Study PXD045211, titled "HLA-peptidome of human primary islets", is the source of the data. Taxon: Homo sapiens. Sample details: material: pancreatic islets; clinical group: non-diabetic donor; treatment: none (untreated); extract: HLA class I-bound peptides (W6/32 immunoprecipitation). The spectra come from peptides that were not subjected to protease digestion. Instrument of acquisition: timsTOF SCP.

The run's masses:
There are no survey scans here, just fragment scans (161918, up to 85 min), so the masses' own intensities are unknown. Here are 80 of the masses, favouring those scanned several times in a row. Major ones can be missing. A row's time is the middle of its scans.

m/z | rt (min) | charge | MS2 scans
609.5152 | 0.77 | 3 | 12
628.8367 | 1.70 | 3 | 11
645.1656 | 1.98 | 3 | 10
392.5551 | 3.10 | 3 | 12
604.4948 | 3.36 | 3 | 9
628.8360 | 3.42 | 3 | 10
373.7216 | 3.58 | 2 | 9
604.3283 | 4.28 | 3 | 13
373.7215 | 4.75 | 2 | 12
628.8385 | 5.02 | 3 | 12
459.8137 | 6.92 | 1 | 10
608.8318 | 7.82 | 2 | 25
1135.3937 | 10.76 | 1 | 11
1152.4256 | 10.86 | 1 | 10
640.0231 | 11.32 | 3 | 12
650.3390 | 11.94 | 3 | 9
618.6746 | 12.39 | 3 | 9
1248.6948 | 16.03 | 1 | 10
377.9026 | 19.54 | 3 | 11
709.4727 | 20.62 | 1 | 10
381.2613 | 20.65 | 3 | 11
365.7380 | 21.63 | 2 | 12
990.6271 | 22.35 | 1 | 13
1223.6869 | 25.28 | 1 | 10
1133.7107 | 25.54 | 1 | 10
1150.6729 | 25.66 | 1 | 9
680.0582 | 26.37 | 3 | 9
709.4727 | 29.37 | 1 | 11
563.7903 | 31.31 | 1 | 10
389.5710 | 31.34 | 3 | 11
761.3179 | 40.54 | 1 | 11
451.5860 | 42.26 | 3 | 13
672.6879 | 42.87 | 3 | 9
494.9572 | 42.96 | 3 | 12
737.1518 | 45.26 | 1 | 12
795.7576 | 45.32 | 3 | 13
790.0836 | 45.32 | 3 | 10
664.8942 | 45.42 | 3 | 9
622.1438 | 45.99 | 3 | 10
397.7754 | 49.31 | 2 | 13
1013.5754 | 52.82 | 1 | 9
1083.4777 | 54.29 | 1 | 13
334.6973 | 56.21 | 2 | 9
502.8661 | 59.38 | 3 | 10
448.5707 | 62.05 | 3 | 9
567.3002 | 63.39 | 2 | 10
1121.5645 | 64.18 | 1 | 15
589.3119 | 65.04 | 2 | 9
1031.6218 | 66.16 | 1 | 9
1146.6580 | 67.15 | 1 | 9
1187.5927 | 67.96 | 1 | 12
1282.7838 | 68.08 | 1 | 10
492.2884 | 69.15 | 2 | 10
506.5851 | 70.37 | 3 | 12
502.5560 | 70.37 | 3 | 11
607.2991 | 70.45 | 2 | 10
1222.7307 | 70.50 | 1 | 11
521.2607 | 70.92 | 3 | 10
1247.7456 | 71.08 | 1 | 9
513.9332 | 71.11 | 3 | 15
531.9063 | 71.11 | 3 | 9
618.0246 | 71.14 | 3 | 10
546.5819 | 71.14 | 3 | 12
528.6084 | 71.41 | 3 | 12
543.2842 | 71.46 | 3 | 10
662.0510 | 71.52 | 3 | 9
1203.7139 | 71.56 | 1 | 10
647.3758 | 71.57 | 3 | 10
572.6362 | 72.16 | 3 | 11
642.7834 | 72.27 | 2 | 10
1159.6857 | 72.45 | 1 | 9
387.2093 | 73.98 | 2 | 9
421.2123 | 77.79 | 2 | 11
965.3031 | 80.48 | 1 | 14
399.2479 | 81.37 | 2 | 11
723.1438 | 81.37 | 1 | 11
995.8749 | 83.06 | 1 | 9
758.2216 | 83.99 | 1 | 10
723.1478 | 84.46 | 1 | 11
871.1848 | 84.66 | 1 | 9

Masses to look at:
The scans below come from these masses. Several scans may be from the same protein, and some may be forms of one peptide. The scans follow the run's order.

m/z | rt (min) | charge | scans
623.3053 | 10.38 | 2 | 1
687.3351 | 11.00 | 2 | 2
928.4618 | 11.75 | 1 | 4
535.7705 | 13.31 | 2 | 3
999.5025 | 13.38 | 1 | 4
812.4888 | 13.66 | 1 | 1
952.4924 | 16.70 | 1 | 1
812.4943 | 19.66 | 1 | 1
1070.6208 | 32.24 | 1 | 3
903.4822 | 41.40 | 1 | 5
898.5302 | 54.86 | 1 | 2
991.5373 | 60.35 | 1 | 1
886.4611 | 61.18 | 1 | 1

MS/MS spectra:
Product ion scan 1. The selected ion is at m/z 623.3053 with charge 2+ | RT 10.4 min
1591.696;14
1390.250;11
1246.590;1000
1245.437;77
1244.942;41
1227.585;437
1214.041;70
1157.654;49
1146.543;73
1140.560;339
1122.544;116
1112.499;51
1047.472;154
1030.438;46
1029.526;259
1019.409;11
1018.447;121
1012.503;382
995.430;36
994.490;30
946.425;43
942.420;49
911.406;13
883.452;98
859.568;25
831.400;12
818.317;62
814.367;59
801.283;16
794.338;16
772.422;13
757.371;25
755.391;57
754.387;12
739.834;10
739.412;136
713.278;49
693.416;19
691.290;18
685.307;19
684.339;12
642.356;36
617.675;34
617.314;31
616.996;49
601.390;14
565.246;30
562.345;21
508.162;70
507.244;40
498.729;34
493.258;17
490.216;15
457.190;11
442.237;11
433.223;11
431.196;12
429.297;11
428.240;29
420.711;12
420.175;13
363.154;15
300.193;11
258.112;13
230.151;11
Likeliest peptide: VVTKPDDQEQS - 99%
Protein: Inter-alpha-trypsin inhibitor heavy chain H4 (ITIH4, Q14624)
What each peak is: {"300.19": "b3", "363.15": "y3", "433.22": "b8-H2O++", "442.24": "b8++", "565.25": "y10-NH3++", "713.28": "int(PDDQEQ)", "755.39": "b7", "801.28": "y7-NH3", "818.32": "y7", "883.45": "b8", "946.43": "y8", "994.49": "b9-H2O", "1012.50": "b9", "1030.44": "y9-NH3", "1047.47": "y9", "1122.54": "b10-H2O", "1140.56": "b10", "1146.54": "y10"}

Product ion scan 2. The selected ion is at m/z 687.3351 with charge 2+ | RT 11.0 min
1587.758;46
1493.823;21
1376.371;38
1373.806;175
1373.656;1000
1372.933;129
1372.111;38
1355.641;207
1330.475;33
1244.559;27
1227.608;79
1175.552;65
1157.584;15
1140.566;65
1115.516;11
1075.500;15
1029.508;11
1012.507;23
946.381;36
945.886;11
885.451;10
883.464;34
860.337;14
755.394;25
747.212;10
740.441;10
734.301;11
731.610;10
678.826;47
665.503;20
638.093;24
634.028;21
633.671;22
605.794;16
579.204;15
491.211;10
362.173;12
Against scan 1, this peptide measures about 128.06 Da heavier. Recurring here: that scan's b7, b8, b9 and b10. Shifted by that mass: scan 1's y3 to 491.21 (y4 here), y7 to 946.38 (y8 here), y9 to 1175.55 (y10 here).
Likeliest peptide: VVTKPDDQEQSQ - 99%
Protein: Inter-alpha-trypsin inhibitor heavy chain H4 (ITIH4, Q14624)
What each peak is: {"362.17": "y3", "491.21": "y4", "605.79": "b11-NH3++", "678.83": "precursor-NH3++", "734.30": "y6", "755.39": "b7", "883.46": "b8", "946.38": "y8", "1012.51": "b9", "1140.57": "b10", "1175.55": "y10", "1227.61": "b11", "1373.66": "precursor"}

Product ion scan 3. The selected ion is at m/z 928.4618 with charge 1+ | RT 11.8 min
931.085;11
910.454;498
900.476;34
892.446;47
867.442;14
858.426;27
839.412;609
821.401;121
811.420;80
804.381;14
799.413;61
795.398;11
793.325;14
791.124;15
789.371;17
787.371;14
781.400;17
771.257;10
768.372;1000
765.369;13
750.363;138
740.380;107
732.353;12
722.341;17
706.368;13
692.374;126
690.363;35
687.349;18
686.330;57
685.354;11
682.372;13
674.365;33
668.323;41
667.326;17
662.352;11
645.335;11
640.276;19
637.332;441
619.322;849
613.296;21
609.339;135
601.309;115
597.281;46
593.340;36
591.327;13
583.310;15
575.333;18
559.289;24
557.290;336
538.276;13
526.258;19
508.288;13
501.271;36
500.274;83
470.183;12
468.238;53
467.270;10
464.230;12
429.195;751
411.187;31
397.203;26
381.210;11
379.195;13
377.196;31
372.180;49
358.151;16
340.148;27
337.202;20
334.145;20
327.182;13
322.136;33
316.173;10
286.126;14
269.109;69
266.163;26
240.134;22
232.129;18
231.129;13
Likeliest peptide: ELEKHMAA - 99%
Protein: Ribosome-binding protein 1 (RRBP1, Q9P2E9)
What each peak is: {"266.16": "int(KH)", "269.11": "int(HM)", "340.15": "int(HMA)", "372.18": "b3", "397.20": "int(KHM)", "411.19": "y4-H2O", "429.20": "y4", "468.24": "int(KHMA)", "500.27": "b4", "501.27": "b4 iso1", "508.29": "int(LEKH)", "557.29": "y5", "609.34": "a5", "619.32": "b5-H2O", "637.33": "b5", "668.32": "y6-H2O", "686.33": "y6", "740.38": "a6", "750.36": "b6-H2O", "768.37": "b6", "781.40": "y7-H2O", "799.41": "y7", "811.42": "a7", "821.40": "b7-H2O", "839.41": "b7", "910.45": "precursor-H2O"}

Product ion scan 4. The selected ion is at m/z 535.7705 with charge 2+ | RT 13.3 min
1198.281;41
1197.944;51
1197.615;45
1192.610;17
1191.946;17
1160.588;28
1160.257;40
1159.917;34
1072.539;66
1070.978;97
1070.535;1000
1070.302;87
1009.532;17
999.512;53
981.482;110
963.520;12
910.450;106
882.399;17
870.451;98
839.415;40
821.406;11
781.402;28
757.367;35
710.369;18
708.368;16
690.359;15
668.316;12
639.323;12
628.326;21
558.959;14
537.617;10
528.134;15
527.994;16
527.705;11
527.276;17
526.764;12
Likeliest peptide: AELEKHMAAA - 99%
Protein: Ribosome-binding protein 1 (RRBP1, Q9P2E9)
What each peak is: {"526.76": "precursor-H2O++", "628.33": "y6", "690.36": "b6-H2O", "708.37": "b6", "757.37": "y7", "821.41": "b7-H2O", "839.42": "b7", "870.45": "y8", "910.45": "b8", "981.48": "b9", "1070.54": "precursor"}

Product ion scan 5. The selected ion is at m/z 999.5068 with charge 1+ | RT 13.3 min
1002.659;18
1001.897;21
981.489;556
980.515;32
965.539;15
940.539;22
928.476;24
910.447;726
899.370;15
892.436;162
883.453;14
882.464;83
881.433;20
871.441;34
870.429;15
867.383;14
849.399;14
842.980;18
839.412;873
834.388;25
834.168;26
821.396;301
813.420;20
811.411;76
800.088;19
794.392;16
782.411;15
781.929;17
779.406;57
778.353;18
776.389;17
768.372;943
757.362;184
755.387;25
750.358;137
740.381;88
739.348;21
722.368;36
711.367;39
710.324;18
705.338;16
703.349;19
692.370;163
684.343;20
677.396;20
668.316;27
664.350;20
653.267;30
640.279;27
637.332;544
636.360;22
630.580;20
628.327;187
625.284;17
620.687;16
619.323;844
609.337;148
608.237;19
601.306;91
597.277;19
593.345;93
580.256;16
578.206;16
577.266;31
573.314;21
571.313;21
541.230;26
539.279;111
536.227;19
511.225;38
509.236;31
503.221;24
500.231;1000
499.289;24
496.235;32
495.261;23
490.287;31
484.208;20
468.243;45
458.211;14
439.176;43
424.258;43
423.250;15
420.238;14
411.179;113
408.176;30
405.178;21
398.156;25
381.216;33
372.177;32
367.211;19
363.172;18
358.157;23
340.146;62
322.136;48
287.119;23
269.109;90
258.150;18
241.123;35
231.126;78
Compared with scan 4, the neutral mass is about 71.03 Da lighter. Shared peaks include that scan's y6 and y7. Shifted by that mass: scan 4's b6 to 637.33 (b5 here), b7 to 768.37 (b6 here), b8 to 839.41 (b7 here), b9 to 910.45 (b8 here).
Likeliest peptide: ELEKHMAAA - 99%
Protein: Ribosome-binding protein 1 (RRBP1, Q9P2E9)
What each peak is: {"258.15": "int(EK)", "269.11": "int(HM)", "340.15": "int(HMA)", "363.17": "y4", "372.18": "b3", "411.18": "int(HMAA)", "468.24": "int(KHMA)", "500.23": "y5", "609.34": "a5", "619.32": "b5-H2O", "628.33": "y6", "637.33": "b5", "739.35": "y7-H2O", "740.38": "a6", "750.36": "b6-H2O", "757.36": "y7", "768.37": "b6", "811.41": "a7", "821.40": "b7-H2O", "839.41": "b7", "882.46": "a8", "883.45": "a8 iso1", "892.44": "b8-H2O", "910.45": "b8", "981.49": "precursor-H2O"}

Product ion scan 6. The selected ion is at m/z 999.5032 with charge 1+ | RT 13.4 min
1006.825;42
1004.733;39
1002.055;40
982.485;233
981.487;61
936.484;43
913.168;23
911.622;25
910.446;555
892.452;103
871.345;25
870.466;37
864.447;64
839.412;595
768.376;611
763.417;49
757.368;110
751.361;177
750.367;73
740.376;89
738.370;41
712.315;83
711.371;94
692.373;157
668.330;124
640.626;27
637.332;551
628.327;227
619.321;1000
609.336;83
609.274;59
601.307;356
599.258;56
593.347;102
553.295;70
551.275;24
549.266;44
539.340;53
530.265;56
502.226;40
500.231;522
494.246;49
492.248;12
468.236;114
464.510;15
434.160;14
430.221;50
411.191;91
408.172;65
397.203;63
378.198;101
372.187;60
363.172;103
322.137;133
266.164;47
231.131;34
Same precursor as scan 5 and at about the same time. Recurring here: scan 5's b5, b6, b7, b8, y4, y5, y6 and y7.
Likeliest peptide: ELEKHMAAA - 99%
Protein: Ribosome-binding protein 1 (RRBP1, Q9P2E9)
What each peak is: {"266.16": "int(KH)", "363.17": "y4", "397.20": "int(KHM)", "468.24": "int(KHMA)", "500.23": "y5", "609.34": "a5", "619.32": "b5-H2O", "628.33": "y6", "637.33": "b5", "740.38": "a6", "750.37": "b6-H2O", "757.37": "y7", "768.38": "b6", "839.41": "b7", "870.47": "y8", "910.45": "b8", "981.49": "precursor-H2O", "982.49": "precursor-NH3"}

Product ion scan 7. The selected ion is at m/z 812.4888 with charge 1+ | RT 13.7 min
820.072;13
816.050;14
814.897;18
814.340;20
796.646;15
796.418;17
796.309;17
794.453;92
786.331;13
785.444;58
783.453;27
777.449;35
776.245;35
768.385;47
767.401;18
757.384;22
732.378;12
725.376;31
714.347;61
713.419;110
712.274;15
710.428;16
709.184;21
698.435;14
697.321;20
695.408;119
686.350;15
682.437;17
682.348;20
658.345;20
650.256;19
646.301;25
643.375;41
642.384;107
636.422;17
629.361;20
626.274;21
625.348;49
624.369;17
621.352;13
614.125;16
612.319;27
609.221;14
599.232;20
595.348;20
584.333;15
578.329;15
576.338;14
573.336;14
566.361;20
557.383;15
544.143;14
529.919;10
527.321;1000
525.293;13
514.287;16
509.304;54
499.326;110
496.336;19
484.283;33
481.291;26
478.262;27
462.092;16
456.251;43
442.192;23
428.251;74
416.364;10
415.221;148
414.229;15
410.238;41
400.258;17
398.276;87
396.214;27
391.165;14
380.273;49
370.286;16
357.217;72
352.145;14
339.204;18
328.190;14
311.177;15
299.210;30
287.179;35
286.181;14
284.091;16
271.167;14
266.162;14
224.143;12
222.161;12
Likeliest peptide: VAKVEPAV - 99%
Protein: Ribosome-binding protein 1 (RRBP1, Q9P2E9)
What each peak is: {"286.18": "y3", "299.21": "b3", "339.20": "int(KVE-H2O)", "357.22": "int(KVE)", "370.29": "a4", "380.27": "b4-H2O", "398.28": "b4", "415.22": "y4", "428.25": "int(AKVE)", "499.33": "a5", "509.30": "b5-H2O", "514.29": "y5", "527.32": "b5", "624.37": "b6", "625.35": "y6-NH3", "642.38": "y6", "695.41": "b7", "713.42": "y7"}

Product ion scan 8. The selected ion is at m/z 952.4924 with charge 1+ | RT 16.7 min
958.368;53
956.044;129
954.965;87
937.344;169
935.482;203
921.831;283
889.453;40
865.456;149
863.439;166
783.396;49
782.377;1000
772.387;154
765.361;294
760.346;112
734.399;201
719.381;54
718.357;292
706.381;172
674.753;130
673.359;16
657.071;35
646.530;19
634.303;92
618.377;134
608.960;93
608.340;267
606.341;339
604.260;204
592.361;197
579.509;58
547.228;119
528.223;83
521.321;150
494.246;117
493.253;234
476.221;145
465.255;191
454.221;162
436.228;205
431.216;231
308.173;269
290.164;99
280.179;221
Likeliest peptide: GLHGQLQEA - 99%
Protein: Ribosome-binding protein 1 (RRBP1, Q9P2E9)
What each peak is: {"280.18": "a3", "308.17": "b3", "436.23": "int(LHGQ)", "465.26": "a5", "476.22": "b5-NH3", "493.25": "b5", "606.34": "b6", "734.40": "b7", "765.36": "y7-NH3", "782.38": "y7", "863.44": "b8"}

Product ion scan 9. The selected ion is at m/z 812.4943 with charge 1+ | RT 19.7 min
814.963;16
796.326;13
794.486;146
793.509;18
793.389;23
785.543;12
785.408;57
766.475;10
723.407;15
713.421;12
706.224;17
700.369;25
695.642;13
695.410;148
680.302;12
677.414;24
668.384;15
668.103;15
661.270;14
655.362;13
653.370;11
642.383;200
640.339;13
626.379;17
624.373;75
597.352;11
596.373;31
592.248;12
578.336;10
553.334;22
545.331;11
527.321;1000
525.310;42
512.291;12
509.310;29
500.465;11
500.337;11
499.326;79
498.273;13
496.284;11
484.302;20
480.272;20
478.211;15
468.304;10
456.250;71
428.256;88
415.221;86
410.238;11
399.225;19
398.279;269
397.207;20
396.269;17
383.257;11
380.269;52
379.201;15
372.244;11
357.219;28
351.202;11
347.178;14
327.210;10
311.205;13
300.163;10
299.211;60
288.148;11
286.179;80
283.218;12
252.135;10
The same precursor as scan 7, but 6 min later. The peaks in common include scan 7's b4, b5, b6, b7, y3, y4, y6 and y7.
Likeliest peptide: VAKVEPAV - 99%
Protein: Ribosome-binding protein 1 (RRBP1, Q9P2E9)
What each peak is: {"286.18": "y3", "299.21": "b3", "357.22": "int(KVE)", "380.27": "b4-H2O", "397.21": "y4-H2O", "398.28": "b4", "415.22": "y4", "428.26": "int(AKVE)", "496.28": "y5-H2O", "499.33": "a5", "500.34": "a5 iso1", "509.31": "b5-H2O", "527.32": "b5", "596.37": "a6", "624.37": "b6", "642.38": "y6", "695.41": "b7", "713.42": "y7", "794.49": "precursor-H2O"}

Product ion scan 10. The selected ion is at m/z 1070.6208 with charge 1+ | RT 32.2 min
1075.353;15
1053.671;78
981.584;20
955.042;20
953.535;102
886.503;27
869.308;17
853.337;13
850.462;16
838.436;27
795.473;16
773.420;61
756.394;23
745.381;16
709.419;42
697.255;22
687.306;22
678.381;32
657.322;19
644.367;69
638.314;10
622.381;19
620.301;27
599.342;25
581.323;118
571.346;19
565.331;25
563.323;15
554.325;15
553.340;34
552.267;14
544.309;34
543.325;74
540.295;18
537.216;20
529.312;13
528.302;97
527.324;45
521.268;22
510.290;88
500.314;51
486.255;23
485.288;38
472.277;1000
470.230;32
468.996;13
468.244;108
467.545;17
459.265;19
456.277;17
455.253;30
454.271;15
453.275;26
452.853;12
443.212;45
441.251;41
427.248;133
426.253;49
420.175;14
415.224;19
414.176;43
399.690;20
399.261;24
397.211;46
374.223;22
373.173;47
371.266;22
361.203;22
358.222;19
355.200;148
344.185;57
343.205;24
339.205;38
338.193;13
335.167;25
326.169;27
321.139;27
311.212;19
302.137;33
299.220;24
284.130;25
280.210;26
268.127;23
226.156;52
Likeliest peptide: AILETAPKEV - 99%
Protein: Ribosome-binding protein 1 (RRBP1, Q9P2E9)
What each peak is: {"226.16": "int(PK)", "284.13": "int(ETA-H2O)", "302.14": "int(ETA)", "326.17": "int(LET-H2O)", "344.19": "int(LET)", "355.20": "int(PKE)", "399.26": "a4", "415.22": "int(LETA)", "427.25": "b4", "454.27": "y4-H2O", "472.28": "y4", "500.31": "a5", "510.29": "b5-H2O", "528.30": "b5", "529.31": "b5 iso1", "543.33": "y5", "571.35": "a6", "581.32": "b6-H2O", "599.34": "b6", "644.37": "y6", "678.38": "b7-H2O", "756.39": "y7-NH3", "773.42": "y7", "886.50": "y8", "953.54": "b9", "981.58": "y9-H2O"}

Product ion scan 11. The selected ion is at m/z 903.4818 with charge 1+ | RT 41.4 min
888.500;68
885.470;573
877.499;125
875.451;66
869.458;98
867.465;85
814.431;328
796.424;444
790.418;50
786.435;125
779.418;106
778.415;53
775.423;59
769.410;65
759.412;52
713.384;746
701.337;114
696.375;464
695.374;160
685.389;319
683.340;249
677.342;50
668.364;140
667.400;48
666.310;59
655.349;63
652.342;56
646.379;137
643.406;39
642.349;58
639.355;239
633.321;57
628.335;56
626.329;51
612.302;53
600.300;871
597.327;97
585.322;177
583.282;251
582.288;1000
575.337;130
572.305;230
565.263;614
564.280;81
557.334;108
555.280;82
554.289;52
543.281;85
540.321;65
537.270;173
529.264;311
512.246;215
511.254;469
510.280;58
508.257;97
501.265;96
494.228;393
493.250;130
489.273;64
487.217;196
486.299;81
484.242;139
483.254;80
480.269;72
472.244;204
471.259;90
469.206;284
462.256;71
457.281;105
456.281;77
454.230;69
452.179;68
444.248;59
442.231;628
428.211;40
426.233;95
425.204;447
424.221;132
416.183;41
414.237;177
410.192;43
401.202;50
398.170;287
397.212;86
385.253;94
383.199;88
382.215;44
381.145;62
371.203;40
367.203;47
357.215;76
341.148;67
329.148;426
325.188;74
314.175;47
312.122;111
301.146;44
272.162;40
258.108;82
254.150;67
Likeliest peptide: QEALSALTA - 99%
Protein: Dolichyl-diphosphooligosaccharide--protein glycosyltransferase subunit 2 (RPN2, P04844)
What each peak is: {"254.15": "int(ALS-H2O)", "258.11": "b2", "272.16": "int(ALS)", "314.18": "int(EAL)", "329.15": "b3", "357.22": "y4-H2O", "401.20": "int(EALS)", "414.24": "a4", "424.22": "b4-H2O", "425.20": "b4-NH3", "442.23": "b4", "444.25": "y5-H2O", "462.26": "y5", "501.27": "a5", "511.25": "b5-H2O", "529.26": "b5", "557.33": "y6-H2O", "572.31": "a6", "575.34": "y6", "582.29": "b6-H2O", "583.28": "b6-H2O iso1", "600.30": "b6", "646.38": "y7", "685.39": "a7", "695.37": "b7-H2O", "713.38": "b7", "775.42": "y8", "786.44": "a8", "796.42": "b8-H2O", "814.43": "b8", "885.47": "precursor-H2O"}

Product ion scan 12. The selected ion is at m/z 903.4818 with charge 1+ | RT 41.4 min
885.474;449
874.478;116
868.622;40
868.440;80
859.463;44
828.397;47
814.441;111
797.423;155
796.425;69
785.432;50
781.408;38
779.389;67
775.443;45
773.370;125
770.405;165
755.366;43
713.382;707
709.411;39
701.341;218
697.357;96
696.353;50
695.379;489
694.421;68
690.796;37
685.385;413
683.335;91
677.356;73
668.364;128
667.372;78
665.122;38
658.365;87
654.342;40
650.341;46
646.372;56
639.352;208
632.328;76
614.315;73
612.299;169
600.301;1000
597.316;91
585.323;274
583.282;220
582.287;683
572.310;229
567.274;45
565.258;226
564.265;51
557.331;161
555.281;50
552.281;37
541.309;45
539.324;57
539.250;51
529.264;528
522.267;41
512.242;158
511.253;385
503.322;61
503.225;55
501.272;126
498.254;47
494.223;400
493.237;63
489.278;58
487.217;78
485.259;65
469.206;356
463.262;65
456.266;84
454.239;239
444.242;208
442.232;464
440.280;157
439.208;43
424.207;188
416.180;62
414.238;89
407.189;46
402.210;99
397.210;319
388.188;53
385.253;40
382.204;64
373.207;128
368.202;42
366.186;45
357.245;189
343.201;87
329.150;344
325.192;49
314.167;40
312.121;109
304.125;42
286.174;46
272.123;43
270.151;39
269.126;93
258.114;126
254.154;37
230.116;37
The same precursor as scan 11 and at about the same time. The peaks in common include that scan's b2, b3, b4, b5, b6, b7, b8 and y7.
Likeliest peptide: QEALSALTA - 99%
Protein: Dolichyl-diphosphooligosaccharide--protein glycosyltransferase subunit 2 (RPN2, P04844)
What each peak is: {"230.12": "a2", "258.11": "b2", "286.17": "y3-H2O", "314.17": "int(EAL)", "329.15": "b3", "343.20": "int(ALSA)", "373.21": "int(SALT)", "385.25": "int(LSAL)", "414.24": "a4", "424.21": "b4-H2O", "442.23": "b4", "444.24": "y5-H2O", "501.27": "a5", "511.25": "b5-H2O", "512.24": "b5-NH3", "529.26": "b5", "557.33": "y6-H2O", "572.31": "a6", "582.29": "b6-H2O", "583.28": "b6-NH3", "600.30": "b6", "646.37": "y7", "685.39": "a7", "695.38": "b7-H2O", "696.35": "b7-NH3", "713.38": "b7", "775.44": "y8", "796.43": "b8-H2O", "797.42": "b8-NH3", "814.44": "b8", "885.47": "precursor-H2O"}

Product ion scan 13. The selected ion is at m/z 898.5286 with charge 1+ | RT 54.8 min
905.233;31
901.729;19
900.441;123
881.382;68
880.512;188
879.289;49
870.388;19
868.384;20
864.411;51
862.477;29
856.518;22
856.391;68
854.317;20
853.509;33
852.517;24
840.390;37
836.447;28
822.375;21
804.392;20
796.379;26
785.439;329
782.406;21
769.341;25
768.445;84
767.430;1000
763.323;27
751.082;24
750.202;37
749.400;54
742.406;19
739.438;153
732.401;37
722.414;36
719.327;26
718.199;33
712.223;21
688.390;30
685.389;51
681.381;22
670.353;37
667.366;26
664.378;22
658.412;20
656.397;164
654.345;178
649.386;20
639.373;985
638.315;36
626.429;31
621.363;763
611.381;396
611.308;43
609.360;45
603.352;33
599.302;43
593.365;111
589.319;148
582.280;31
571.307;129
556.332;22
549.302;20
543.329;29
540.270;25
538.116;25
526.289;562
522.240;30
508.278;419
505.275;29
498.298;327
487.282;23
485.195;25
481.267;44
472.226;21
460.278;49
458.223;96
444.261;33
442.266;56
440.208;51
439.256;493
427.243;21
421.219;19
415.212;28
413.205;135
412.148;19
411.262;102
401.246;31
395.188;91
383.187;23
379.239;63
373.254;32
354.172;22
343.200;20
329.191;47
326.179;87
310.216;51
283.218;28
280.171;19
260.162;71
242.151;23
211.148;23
Likeliest peptide: LPVESIQI - 99%
Protein: Vacuolar protein-sorting-associated protein 25 (VPS25, Q9BRG1)
What each peak is: {"211.15": "b2", "242.15": "y2-H2O", "260.16": "y2", "310.22": "b3", "411.26": "a4", "413.21": "int(PVES)", "439.26": "b4", "442.27": "y4-H2O", "458.22": "int(ESIQ)", "460.28": "y4", "498.30": "a5", "508.28": "b5-H2O", "526.29": "b5", "571.31": "y5-H2O", "589.32": "y5", "611.38": "a6", "621.36": "b6-H2O", "639.37": "b6", "654.35": "int(PVESIQ)", "688.39": "y6", "739.44": "a7", "767.43": "b7", "768.45": "b7 iso1", "785.44": "y7", "880.51": "precursor-H2O"}

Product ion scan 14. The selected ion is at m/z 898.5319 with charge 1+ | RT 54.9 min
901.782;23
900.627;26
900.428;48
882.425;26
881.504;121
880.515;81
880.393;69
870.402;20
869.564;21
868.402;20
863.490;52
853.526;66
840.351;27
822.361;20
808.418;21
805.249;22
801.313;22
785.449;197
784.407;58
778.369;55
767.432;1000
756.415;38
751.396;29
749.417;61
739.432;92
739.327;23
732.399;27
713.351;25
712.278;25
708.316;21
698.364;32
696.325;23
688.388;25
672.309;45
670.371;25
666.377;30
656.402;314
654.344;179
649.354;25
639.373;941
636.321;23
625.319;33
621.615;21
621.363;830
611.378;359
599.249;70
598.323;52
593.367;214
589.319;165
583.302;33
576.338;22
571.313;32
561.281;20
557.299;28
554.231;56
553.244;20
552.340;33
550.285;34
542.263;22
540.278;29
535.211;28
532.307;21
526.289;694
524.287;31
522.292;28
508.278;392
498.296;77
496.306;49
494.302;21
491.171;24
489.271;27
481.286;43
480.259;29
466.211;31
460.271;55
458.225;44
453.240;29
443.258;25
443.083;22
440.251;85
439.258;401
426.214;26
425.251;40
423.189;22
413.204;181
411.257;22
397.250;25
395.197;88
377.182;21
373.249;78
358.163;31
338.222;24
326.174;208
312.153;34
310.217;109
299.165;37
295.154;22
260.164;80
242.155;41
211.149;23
The same precursor as scan 13 and at about the same time. Shared peaks include scan 13's b5, b6, b7, y2, y4, y5, y6 and y7.
Likeliest peptide: LPVESIQI - 99%
Protein: Vacuolar protein-sorting-associated protein 25 (VPS25, Q9BRG1)
What each peak is: {"211.15": "b2", "242.16": "y2-H2O", "260.16": "y2", "310.22": "b3", "326.17": "int(PVE)", "373.25": "y3", "411.26": "a4", "413.20": "int(PVES)", "439.26": "b4", "443.26": "y4-NH3", "458.23": "int(ESIQ)", "460.27": "y4", "498.30": "a5", "508.28": "b5-H2O", "526.29": "b5", "571.31": "y5-H2O", "589.32": "y5", "611.38": "a6", "621.36": "b6-H2O", "639.37": "b6", "654.34": "int(PVESIQ)", "670.37": "y6-H2O", "688.39": "y6", "739.43": "a7", "749.42": "b7-H2O", "767.43": "b7", "785.45": "y7", "880.52": "precursor-H2O", "881.50": "precursor-NH3"}

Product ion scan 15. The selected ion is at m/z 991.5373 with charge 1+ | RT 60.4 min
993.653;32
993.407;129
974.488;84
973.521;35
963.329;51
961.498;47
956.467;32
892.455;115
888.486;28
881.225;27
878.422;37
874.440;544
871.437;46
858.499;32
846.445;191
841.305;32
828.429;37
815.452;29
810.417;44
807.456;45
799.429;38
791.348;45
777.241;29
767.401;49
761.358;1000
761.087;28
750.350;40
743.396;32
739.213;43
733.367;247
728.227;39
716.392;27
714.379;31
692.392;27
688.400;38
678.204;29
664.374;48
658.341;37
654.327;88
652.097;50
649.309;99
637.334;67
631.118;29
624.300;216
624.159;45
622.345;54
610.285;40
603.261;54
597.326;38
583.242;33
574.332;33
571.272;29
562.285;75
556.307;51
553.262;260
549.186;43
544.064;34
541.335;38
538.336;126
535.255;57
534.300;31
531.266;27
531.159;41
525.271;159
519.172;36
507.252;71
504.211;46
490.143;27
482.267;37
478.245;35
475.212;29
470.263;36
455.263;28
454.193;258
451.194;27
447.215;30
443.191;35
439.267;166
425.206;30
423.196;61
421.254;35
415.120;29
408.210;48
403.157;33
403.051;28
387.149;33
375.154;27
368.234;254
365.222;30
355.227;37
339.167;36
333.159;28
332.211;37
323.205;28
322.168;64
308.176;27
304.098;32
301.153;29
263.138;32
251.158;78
Likeliest peptide: (-17.03)-QLNDVAHLV - 99%
Protein: tRNA (guanine(26)-N(2))-dimethyltransferase (TRMT1, Q9NXH9)
What each peak is: {"308.18": "int(VAH)", "339.17": "b3", "368.23": "y3", "421.25": "y4-H2O", "423.20": "int(DVAH)", "439.27": "y4", "454.19": "b4", "525.27": "a5", "535.26": "b5-H2O", "538.34": "y5", "553.26": "b5", "624.30": "b6", "733.37": "a7", "761.36": "b7", "767.40": "y7", "846.45": "a8", "874.44": "b8", "974.49": "precursor-NH3"}

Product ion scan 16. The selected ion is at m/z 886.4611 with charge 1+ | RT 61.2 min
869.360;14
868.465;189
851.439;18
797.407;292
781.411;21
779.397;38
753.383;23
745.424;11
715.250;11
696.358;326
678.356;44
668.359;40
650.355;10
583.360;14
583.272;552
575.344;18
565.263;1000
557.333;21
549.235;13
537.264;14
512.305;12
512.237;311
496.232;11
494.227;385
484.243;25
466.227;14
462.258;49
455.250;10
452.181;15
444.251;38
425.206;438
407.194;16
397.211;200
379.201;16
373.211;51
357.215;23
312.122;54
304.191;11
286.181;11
Against scan 11, this peptide measures about 17.02 Da lighter. Recurring here: that scan's y5 and y6. Moved by the same mass: that scan's b3 to 312.12, b4 to 425.21, b5 to 512.24, b6 to 583.27, b7 to 696.36.
Likeliest peptide: (-17.03)-QEALSALTA - 99%
Protein: Dolichyl-diphosphooligosaccharide--protein glycosyltransferase subunit 2 (RPN2, P04844)
What each peak is: {"286.18": "y3-H2O", "304.19": "y3", "312.12": "b3", "357.22": "y4-H2O", "373.21": "int(SALT)", "397.21": "a4", "407.19": "b4-H2O", "425.21": "b4", "444.25": "y5-H2O", "462.26": "y5", "484.24": "a5", "494.23": "b5-H2O", "512.24": "b5", "557.33": "y6-H2O", "565.26": "b6-H2O", "575.34": "y6", "583.27": "b6", "668.36": "a7", "678.36": "b7-H2O", "696.36": "b7", "779.40": "b8-H2O", "797.41": "b8"}

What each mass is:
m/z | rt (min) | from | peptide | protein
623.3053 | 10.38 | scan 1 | VVTKPDDQEQS | ITIH4
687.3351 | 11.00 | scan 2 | VVTKPDDQEQSQ | ITIH4
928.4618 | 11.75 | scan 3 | ELEKHMAA | RRBP1
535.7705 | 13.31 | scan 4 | AELEKHMAAA | RRBP1
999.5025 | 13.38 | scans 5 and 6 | ELEKHMAAA | RRBP1
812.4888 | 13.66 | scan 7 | VAKVEPAV | RRBP1
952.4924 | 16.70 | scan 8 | GLHGQLQEA | RRBP1
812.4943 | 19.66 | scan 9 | VAKVEPAV | RRBP1
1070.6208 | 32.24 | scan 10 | AILETAPKEV | RRBP1
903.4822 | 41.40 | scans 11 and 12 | QEALSALTA | RPN2
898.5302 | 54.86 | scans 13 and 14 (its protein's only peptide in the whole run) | LPVESIQI | VPS25 (rests on one peptide)
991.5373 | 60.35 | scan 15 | (-17.03)-QLNDVAHLV | TRMT1
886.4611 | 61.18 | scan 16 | (-17.03)-QEALSALTA | RPN2

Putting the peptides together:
- Scans 1 and 2: 2 peptides of Inter-alpha-trypsin inhibitor heavy chain H4 (ITIH4, Q14624). These scans cover residues 592-603 of its 930 residues.
- Scans 3, 4, 5, 6, 7, 8, 9 and 10: 6 peptides of Ribosome-binding protein 1 (RRBP1, Q9P2E9). These scans cover residues 146-153, 168-177, 938-946 and 1203-1212 of its 1410 residues.